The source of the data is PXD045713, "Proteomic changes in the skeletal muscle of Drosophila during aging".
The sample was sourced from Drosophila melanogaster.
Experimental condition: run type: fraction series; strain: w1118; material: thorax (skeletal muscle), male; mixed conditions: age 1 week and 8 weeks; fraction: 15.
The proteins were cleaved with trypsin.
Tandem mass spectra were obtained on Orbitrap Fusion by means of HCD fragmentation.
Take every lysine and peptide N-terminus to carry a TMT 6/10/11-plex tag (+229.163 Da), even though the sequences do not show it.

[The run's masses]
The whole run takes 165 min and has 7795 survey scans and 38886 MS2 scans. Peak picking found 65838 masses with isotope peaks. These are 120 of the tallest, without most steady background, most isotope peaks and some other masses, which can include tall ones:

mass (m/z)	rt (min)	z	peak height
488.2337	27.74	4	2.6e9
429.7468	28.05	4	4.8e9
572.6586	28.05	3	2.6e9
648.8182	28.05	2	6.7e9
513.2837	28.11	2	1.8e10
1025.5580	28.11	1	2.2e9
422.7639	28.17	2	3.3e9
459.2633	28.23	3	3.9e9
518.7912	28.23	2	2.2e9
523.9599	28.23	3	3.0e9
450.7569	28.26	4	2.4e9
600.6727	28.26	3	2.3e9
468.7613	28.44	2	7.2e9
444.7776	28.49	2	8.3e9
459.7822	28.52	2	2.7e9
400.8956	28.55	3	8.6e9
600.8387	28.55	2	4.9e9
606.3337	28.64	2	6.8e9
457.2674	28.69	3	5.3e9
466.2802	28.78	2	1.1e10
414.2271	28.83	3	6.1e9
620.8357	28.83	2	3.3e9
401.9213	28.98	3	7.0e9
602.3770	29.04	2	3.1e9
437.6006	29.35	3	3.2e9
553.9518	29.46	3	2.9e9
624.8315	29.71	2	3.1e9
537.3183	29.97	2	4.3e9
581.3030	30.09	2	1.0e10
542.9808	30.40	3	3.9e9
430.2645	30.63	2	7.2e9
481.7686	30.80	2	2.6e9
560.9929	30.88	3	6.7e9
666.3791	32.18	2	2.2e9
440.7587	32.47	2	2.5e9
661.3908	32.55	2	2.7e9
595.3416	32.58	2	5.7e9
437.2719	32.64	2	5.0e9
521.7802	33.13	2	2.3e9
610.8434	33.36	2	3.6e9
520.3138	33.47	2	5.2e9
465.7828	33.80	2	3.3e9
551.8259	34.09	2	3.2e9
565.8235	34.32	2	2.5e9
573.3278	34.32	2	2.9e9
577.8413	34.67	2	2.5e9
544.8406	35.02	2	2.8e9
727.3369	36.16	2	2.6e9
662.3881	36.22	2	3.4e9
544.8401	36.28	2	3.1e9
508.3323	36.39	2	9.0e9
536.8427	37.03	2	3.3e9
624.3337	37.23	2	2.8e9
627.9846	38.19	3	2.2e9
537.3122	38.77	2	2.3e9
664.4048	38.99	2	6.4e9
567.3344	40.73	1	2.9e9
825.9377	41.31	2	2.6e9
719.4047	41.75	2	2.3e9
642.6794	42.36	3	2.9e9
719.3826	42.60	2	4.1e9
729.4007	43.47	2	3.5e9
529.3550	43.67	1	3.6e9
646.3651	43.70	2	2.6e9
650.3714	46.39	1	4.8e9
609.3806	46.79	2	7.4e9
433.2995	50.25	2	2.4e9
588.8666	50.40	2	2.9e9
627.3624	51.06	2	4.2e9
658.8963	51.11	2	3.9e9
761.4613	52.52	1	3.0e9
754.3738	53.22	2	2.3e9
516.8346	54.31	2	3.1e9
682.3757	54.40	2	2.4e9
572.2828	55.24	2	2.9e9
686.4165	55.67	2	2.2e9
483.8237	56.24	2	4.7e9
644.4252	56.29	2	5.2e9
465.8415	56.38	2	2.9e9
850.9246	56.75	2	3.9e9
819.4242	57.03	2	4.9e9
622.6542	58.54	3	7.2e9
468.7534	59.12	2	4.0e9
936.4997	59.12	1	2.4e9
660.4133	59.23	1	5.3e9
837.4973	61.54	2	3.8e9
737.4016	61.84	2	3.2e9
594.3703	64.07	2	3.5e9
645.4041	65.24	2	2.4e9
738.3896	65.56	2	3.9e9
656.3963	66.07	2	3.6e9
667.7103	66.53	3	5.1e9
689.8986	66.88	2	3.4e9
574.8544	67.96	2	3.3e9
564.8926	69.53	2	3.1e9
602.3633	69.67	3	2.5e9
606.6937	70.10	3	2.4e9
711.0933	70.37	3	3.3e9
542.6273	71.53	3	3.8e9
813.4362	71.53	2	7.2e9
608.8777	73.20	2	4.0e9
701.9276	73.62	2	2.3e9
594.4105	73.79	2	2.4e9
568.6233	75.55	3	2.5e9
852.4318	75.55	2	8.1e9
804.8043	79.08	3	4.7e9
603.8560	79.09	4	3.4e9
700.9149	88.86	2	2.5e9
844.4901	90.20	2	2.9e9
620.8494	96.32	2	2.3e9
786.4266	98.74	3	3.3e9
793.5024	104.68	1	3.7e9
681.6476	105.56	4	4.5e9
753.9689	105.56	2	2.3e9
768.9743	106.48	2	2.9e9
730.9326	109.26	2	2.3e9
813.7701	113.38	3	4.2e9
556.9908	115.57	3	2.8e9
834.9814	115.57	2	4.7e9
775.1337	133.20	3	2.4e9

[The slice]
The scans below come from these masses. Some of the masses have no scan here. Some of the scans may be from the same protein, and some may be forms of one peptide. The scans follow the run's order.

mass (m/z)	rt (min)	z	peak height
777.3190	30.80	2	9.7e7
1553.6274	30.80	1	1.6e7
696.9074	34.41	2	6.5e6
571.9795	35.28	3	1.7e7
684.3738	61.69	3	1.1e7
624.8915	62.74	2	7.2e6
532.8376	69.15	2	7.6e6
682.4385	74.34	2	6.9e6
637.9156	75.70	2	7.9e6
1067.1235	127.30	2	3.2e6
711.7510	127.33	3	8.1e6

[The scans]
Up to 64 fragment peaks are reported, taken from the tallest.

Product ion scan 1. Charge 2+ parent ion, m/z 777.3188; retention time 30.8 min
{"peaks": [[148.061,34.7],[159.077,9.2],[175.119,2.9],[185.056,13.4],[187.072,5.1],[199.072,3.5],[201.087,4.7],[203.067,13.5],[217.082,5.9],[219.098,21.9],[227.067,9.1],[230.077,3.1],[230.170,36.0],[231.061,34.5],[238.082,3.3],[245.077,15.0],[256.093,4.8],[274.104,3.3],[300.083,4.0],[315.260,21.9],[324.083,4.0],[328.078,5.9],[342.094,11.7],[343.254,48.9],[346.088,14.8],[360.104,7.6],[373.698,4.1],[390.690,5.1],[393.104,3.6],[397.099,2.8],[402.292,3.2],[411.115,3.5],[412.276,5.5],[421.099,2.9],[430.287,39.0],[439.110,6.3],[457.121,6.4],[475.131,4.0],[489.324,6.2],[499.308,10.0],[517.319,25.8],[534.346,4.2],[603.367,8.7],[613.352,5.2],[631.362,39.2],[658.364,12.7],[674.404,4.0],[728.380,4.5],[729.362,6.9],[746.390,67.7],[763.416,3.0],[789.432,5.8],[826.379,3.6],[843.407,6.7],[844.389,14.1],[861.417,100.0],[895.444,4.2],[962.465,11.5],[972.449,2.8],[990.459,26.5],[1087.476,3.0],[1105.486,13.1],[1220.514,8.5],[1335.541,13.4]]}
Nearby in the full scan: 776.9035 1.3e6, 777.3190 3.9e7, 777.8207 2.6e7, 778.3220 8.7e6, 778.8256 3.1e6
Suggested sequence: ISSNDDEDDDAE
Reliability: confident
Runners-up: none close
Source protein: Large ribosomal subunit protein eL22 (RpL22, P50887)
Peak identities:
ion	m/z
b(6)	861.417
b(5)	746.390
b(1)	343.254
b(4)	631.362
b(2)	430.287
whole tag	230.170
y(1)	148.061
int(DD)	231.061
b(7)	990.459
b(3)	517.319
y(2)	219.098
a(1)	315.260
int(DE)	245.077
int(DDD)	346.088
b(6)-NH3	844.389
int(DD-CO)	203.067
b(10)	1335.541
b(8)	1105.486
int(DDE-H2O)	342.094
a(7)	962.465
b(3)-H2O	499.308
int(DA-CO)	159.077
int(DE-H2O)	227.067
a(4)	603.367
b(9)	1220.514
int(DDE)	360.104
b(5)-NH3	729.362
b(6)-H2O	843.407
a(3)	489.324
int(DE-CO)	217.082
b(2)-H2O	412.276
b(4)-H2O	613.352
int(DA)	187.072
y(2)-H2O	201.087
b(5)-H2O	728.380
int(DDED)	475.131
a(2)	402.292
int(ND)	230.077
b(8)-H2O	1087.476
b(7)-H2O	972.449

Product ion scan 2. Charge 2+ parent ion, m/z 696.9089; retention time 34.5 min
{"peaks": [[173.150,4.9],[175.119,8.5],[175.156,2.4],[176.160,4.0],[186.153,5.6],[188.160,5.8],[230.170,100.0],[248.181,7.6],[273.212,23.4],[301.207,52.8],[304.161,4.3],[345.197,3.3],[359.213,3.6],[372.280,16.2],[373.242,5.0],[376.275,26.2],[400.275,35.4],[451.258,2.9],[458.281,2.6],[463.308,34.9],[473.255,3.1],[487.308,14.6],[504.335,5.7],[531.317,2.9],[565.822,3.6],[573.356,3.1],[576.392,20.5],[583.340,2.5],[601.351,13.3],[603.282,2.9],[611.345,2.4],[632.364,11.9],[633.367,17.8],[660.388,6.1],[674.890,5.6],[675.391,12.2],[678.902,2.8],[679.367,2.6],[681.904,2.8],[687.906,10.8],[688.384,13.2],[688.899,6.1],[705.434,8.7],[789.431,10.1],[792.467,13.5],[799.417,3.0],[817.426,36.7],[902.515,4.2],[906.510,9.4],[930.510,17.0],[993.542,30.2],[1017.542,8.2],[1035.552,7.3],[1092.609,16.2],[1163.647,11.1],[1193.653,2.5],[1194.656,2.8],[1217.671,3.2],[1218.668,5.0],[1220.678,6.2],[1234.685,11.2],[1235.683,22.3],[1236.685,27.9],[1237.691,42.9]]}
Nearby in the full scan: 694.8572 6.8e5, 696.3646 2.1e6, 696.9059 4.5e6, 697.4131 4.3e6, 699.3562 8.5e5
Suggested sequence: EEISELSK
Reliability: fairly confident
Runners-up: none close
Source protein: Mucin 14A (Muc14A, Q8IR22)
Peak identities:
ion	m/z
whole tag	230.170
y(2)	463.308
y(1)	376.275
y(3)	576.392
y(5)	792.467
y(4)	705.434
b(1)	359.213

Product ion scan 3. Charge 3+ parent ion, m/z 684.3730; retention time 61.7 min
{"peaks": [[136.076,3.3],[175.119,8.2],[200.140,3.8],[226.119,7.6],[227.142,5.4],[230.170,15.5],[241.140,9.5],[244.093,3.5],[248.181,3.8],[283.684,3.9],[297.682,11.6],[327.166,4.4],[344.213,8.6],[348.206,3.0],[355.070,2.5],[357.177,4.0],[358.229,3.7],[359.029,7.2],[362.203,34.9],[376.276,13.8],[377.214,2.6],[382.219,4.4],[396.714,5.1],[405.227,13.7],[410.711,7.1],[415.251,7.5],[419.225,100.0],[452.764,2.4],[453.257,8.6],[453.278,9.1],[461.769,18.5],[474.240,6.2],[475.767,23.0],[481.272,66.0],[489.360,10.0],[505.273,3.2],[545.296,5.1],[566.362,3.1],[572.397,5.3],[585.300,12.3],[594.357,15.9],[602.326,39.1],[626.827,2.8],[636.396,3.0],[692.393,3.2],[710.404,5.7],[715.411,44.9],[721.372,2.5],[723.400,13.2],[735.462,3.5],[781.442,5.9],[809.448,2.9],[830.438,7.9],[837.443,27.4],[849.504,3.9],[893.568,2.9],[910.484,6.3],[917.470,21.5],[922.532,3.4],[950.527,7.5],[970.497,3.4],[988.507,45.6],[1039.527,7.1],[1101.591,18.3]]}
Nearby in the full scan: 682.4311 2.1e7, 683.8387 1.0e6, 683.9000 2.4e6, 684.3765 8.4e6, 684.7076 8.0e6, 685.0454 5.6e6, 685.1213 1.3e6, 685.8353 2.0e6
Suggested sequence: NHIENIIASDIPQTTR
Reliability: confident
Runners-up: none close
Source protein: Serine protease inhibitor 28Dc (Spn28Dc, Q9VLU4)
Peak identities:
ion	m/z
b(5)++	419.225
b(2)	481.272
y(9)	988.507
y(6)	715.411
y(5)	602.326
b(4)++	362.203
b(5)	837.443
b(6)++	475.767
y(8)	917.470
y(10)	1101.591
b(3)	594.357
whole tag	230.170
b(4)	723.400
y(5)-NH3	585.300
b(3)++	297.682
b(2)++	241.140
a(2)	453.278
b(1)	344.213
y(1)	175.119
y(7)	830.438
int(PQ)	226.119
b(6)	950.527
b(5)-NH3++	410.711
int(PQT)	327.166
int(IEN)	357.177
int(EN)	244.093
a(6)	922.532
y(9)-H2O	970.497
y(4)	505.273
a(3)	566.362
a(5)	809.448
y(3)	377.214

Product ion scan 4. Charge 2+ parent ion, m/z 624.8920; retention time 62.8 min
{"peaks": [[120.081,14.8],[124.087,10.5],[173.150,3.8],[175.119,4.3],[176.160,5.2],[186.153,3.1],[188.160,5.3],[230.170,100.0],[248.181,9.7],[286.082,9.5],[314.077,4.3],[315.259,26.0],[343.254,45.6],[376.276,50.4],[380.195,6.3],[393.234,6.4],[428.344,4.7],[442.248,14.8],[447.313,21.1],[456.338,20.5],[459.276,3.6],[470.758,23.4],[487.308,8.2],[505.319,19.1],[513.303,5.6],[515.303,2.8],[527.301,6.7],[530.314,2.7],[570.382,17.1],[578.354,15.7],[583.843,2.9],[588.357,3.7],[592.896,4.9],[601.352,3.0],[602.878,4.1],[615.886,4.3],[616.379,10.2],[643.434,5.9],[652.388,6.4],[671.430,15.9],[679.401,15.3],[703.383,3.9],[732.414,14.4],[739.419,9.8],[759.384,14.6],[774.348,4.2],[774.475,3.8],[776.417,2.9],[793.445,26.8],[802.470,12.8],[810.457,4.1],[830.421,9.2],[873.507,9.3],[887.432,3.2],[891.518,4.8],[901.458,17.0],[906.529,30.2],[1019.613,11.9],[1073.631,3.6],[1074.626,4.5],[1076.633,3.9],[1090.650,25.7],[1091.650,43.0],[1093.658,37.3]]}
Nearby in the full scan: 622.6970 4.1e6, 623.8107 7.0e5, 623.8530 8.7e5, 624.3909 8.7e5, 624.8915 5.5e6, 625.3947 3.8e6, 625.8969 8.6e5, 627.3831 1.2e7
Suggested sequence: LLNTMAK
Reliability: confident
Runners-up: none close
Source protein: Zinc finger protein pita (pita, Q95RQ8)
Peak identities:
ion	m/z
whole tag	230.170
y(1)	376.276
b(1)	343.254
y(6)	906.529
y(5)	793.445
a(1)	315.259
y(2)	447.313
b(2)	456.338
b(3)	570.382
b(4)	671.430
y(3)	578.354
y(4)	679.401
b(5)	802.470
precursor-NH3++	616.379
b(6)	873.507
a(4)	643.434
a(2)	428.344
precursor-H2O++	615.886
a(5)	774.475
y(5)-NH3	776.417

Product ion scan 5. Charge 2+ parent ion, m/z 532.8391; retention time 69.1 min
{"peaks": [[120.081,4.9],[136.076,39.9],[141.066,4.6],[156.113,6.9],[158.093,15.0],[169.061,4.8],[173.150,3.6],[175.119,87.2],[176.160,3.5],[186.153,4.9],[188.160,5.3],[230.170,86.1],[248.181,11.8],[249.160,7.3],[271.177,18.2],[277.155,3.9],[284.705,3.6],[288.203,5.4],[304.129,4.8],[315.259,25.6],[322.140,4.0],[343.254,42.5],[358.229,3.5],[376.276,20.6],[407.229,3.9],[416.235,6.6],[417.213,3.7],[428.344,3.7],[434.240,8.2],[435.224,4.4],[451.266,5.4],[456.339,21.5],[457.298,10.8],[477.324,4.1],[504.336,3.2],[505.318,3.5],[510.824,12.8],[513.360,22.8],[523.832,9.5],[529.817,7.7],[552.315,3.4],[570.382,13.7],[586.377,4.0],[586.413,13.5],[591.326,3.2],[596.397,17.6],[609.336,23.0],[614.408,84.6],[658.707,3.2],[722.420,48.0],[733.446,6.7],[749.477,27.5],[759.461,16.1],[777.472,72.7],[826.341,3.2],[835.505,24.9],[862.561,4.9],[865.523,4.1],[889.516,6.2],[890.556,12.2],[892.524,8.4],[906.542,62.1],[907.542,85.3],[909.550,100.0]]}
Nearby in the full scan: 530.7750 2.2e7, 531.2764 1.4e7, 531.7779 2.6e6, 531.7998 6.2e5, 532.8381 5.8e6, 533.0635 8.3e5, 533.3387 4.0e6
Suggested sequence: LLGTYIR
Reliability: confident
Runners-up: none close
Source protein: FI18012p1 (Dmel\CG4984, E1JGK3)
Peak identities:
ion	m/z
y(1)	175.119
whole tag	230.170
b(4)	614.408
b(5)	777.472
y(6)	722.420
b(1)	343.254
imm. Y	136.076
a(5)	749.477
a(1)	315.259
y(5)	609.336
b(3)	513.360
b(2)	456.339
y(2)-NH3	271.177
b(4)-H2O	596.397
b(5)-H2O	759.461
y(1)-NH3	158.093
a(4)	586.413
b(6)	890.556
precursor-H2O++	523.832
y(3)-NH3	434.240
int(YI-CO)	249.160
y(2)	288.203
y(3)	451.266
a(6)	862.561
int(GTY-H2O)	304.129
int(LGTY)	435.224
int(GTY)	322.140
int(YI)	277.155
a(2)	428.344
y(4)	552.315
y(5)-H2O	591.326

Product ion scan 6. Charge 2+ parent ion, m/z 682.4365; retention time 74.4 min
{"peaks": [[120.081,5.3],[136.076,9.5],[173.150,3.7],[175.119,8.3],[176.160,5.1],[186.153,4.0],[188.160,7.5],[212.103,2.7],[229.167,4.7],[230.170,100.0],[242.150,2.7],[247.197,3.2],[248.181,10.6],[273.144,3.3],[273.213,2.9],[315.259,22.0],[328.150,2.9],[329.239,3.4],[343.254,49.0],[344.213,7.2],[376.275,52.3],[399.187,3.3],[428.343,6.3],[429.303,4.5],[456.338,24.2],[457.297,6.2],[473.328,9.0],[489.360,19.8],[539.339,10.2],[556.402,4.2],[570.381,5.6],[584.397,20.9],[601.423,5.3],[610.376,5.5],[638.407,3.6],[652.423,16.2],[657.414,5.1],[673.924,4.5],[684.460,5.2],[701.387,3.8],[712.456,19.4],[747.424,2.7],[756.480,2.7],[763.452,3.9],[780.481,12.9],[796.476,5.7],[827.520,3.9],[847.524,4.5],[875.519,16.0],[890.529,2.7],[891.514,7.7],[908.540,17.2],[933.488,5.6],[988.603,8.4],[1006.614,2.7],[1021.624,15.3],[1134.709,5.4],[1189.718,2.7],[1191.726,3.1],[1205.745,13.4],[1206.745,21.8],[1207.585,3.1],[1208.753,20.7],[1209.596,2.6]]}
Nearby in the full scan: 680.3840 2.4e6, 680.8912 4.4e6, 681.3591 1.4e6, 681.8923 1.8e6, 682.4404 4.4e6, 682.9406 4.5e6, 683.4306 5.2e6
Suggested sequence: LIQQYLK
Reliability: confident
Runners-up: none close
Source protein: WD40 repeat-containing protein SMU1 (Smu1, Q9VE18)
Peak identities:
ion	m/z
whole tag	230.170
y(1)	376.275
b(1)	343.254
b(2)	456.338
a(1)	315.259
b(3)	584.397
y(2)	489.360
b(4)	712.456
y(5)	908.540
y(3)	652.423
b(5)	875.519
y(6)	1021.624
y(4)	780.481
imm. Y	136.076
b(6)	988.603
y(5)-NH3	891.514
a(2)	428.343
a(4)	684.460
precursor-NH3++	673.924
a(5)	847.524
a(3)	556.402
y(4)-NH3	763.452
int(IQ)	242.150

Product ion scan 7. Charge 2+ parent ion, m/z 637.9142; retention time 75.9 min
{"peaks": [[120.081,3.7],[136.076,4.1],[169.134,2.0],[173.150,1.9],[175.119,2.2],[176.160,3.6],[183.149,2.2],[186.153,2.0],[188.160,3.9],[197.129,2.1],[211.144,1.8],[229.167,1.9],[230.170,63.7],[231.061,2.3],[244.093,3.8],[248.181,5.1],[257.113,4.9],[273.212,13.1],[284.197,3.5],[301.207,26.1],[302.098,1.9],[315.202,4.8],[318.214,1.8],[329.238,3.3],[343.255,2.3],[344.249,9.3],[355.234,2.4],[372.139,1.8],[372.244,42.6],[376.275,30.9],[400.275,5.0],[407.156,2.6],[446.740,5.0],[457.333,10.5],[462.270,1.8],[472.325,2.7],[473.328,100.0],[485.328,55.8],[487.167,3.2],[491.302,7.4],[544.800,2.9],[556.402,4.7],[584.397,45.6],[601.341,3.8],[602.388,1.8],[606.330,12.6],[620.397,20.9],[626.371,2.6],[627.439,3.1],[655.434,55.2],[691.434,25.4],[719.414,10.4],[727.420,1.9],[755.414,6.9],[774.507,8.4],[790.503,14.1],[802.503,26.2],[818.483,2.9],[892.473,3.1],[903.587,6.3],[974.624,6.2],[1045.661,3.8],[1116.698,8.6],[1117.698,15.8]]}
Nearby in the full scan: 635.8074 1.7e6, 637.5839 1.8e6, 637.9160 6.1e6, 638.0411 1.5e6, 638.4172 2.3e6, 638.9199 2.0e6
Suggested sequence: AALVAFPK
Reliability: confident
Runners-up: none close
Source protein: Serine protease inhibitor 28Dc (Spn28Dc, Q9VLU4)
Peak identities:
ion	m/z
y(2)	473.328
whole tag	230.170
b(3)	485.328
b(5)	655.434
b(4)	584.397
b(2)	372.244
y(1)	376.275
b(6)	802.503
b(1)	301.207
y(4)	691.434
y(3)	620.397
y(5)	790.503
a(1)	273.212
a(3)	457.333
a(2)	344.249
a(6)	774.507
y(6)	903.587
y(7)	974.624
a(4)	556.402
imm. F	120.081
int(ALV)	284.197
a(5)	627.439
int(ALVA)	355.234
y(3)-H2O	602.388

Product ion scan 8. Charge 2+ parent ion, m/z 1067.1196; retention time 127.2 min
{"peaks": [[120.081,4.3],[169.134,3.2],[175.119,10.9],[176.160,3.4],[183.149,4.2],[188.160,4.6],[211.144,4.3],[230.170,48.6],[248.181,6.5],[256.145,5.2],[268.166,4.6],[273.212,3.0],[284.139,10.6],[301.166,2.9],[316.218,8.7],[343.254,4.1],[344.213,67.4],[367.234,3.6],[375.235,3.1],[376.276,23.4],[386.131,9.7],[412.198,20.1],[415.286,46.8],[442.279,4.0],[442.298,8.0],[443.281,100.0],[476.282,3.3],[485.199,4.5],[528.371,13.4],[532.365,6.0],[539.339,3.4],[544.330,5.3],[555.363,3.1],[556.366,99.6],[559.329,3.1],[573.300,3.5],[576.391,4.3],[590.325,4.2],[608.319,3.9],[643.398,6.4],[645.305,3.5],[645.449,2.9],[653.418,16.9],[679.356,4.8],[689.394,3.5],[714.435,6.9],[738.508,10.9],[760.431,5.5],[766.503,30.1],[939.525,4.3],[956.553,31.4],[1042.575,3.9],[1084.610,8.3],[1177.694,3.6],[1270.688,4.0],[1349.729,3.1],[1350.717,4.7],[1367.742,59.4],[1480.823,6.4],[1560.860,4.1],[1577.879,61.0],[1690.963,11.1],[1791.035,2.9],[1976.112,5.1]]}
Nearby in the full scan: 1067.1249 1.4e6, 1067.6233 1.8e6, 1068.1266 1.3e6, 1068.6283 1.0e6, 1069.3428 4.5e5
Suggested sequence: NVLPIPWQPVAVNTLSR
Reliability: confident
Runners-up: none close
Source protein: GH19849p (Dmel\CG6656, Q9VD68)
Peak identities:
ion	m/z
b(2)	443.281
b(3)	556.366
b(1)	344.213
y(14)	1577.879
y(12)	1367.742
whole tag	230.170
a(2)	415.286
y(9)	956.553
b(5)	766.503
int(PWQ)	412.198
b(4)	653.418
a(3)	528.371
y(15)	1690.963
a(5)	738.508
y(1)	175.119
int(PW)	284.139
a(1)	316.218
y(10)	1084.610
y(13)	1480.823
y(7)	760.431
int(PW-CO)	256.145
int(PWQPVA)	679.356
y(12)-NH3	1350.717
int(PVA)	268.166
int(LP)	211.144
y(9)-NH3	939.525
y(5)	590.325
int(LP-CO)	183.149
y(14)-NH3	1560.860
y(11)	1270.688
int(PWQPV)	608.319
int(PVAV)	367.234
b(8)	1177.694
y(5)-NH3	573.300
y(6)	689.394
b(3)-NH3	539.339
y(4)	476.282
y(12)-H2O	1349.729
y(3)	375.235

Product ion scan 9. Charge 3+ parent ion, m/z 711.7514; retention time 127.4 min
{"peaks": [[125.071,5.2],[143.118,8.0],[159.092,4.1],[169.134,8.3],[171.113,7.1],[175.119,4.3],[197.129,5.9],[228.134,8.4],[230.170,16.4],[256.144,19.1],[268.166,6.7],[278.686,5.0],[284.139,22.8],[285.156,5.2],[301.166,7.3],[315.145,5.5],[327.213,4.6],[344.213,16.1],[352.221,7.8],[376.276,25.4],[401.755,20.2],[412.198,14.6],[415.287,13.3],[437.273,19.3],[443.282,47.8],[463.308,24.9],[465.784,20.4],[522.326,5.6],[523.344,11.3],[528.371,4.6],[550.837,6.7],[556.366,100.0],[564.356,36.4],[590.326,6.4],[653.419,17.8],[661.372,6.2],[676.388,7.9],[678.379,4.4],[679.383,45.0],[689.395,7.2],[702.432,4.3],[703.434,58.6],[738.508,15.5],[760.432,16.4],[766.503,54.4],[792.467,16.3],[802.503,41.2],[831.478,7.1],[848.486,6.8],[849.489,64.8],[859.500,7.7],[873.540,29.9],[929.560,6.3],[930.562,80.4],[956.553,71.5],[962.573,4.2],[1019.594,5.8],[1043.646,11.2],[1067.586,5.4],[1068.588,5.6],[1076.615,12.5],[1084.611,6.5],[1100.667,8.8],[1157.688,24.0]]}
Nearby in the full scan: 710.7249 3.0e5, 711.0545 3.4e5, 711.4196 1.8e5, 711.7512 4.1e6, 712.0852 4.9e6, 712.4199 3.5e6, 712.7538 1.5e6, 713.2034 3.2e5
Same neutral mass as scan 8, at another charge and at about the same time. Shared peaks include that scan's b(4), b(5), y(1), y(5), y(6), y(7), y(9) and y(10).
Suggested sequence: NVLPIPWQPVAVNTLSR
Reliability: confident
Runners-up: none close
Source protein: GH19849p (Dmel\CG6656, Q9VD68)
Peak identities:
ion	m/z
b(3)	556.366
y(9)	956.553
b(5)	766.503
b(2)	443.282
b(4)	653.419
whole tag	230.170
y(7)	760.432
b(1)	344.213
a(5)	738.508
int(PWQ)	412.198
a(2)	415.287
y(8)	859.500
y(6)	689.395
int(PVA)	268.166
y(10)	1084.611
y(5)	590.326
y(10)-NH3 M+1	1068.588
y(10)-NH3	1067.586
int(AVN)	285.156
a(3)	528.371
y(1)	175.119
imm. W	159.092

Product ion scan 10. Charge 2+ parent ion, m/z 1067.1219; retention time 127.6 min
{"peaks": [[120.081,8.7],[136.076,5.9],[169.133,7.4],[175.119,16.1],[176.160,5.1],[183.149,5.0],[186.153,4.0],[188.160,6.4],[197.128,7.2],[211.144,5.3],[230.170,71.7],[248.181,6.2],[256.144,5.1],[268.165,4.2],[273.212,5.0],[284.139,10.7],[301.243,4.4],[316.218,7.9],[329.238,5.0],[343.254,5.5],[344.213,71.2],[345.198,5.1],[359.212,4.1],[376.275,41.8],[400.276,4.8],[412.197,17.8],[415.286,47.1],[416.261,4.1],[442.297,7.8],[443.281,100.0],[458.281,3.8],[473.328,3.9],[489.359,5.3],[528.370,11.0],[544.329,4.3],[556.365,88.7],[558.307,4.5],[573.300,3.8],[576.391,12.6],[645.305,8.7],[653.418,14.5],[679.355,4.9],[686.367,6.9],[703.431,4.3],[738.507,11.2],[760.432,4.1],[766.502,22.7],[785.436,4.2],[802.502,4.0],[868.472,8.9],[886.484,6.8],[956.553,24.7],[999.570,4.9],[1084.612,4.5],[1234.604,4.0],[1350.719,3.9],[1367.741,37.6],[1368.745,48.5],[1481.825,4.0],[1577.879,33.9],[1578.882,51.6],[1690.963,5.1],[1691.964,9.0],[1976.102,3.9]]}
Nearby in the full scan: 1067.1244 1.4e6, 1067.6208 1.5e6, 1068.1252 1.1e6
The same neutral mass as scan 9, at another charge and at about the same time. The peaks in common include that scan's b(2), b(3), b(4), b(5), y(1), y(7), y(9) and y(10).
Suggested sequence: NVLPIPWQPVAVNTLSR
Reliability: confident
Runners-up: none close
Source protein: GH19849p (Dmel\CG6656, Q9VD68)
Peak identities:
ion	m/z
b(2)	443.281
b(3)	556.365
whole tag	230.170
b(1)	344.213
y(14) M+1	1578.882
y(12) M+1	1368.745
a(2)	415.286
y(12)	1367.741
y(14)	1577.879
y(9)	956.553
b(5)	766.502
int(PWQ)	412.197
y(1)	175.119
b(4)	653.418
a(5)	738.507
a(3)	528.370
int(PW)	284.139
y(15) M+1	1691.964
a(1)	316.218
int(PV-CO)	169.133
int(PV)	197.128
int(LP)	211.144
int(PW-CO)	256.144
y(15)	1690.963
int(LP-CO)	183.149
int(PWQPVA)	679.355
y(10)	1084.612
int(PVA)	268.165
y(7)	760.432
y(12)-NH3	1350.719
y(5)-NH3	573.300

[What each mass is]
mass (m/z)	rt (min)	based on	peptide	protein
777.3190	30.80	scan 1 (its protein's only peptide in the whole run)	ISSNDDEDDDAE	RpL22 (rests on one peptide)
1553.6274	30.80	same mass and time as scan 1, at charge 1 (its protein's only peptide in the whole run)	ISSNDDEDDDAE	RpL22 (rests on one peptide)
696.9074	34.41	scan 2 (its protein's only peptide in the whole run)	EEISELSK	Muc14A (rests on one peptide)
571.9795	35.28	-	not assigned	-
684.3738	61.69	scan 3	NHIENIIASDIPQTTR	Spn28Dc
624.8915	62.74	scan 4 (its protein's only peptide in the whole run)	LLNTMAK	pita (rests on one peptide)
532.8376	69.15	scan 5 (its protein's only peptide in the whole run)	LLGTYIR	FI18012p1 (E1JGK3) (rests on one peptide)
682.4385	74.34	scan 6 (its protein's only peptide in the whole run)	LIQQYLK	Smu1 (rests on one peptide)
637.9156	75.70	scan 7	AALVAFPK	Spn28Dc
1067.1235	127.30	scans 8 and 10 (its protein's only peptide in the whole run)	NVLPIPWQPVAVNTLSR	GH19849p (Q9VD68) (rests on one peptide)
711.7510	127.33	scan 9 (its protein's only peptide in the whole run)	NVLPIPWQPVAVNTLSR	GH19849p (Q9VD68) (rests on one peptide)

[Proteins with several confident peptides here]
- Scans 3 and 7: 2 peptides of Serine protease inhibitor 28Dc (Spn28Dc, Q9VLU4). These scans cover residues 271-286 and 395-402 of its 536 residues.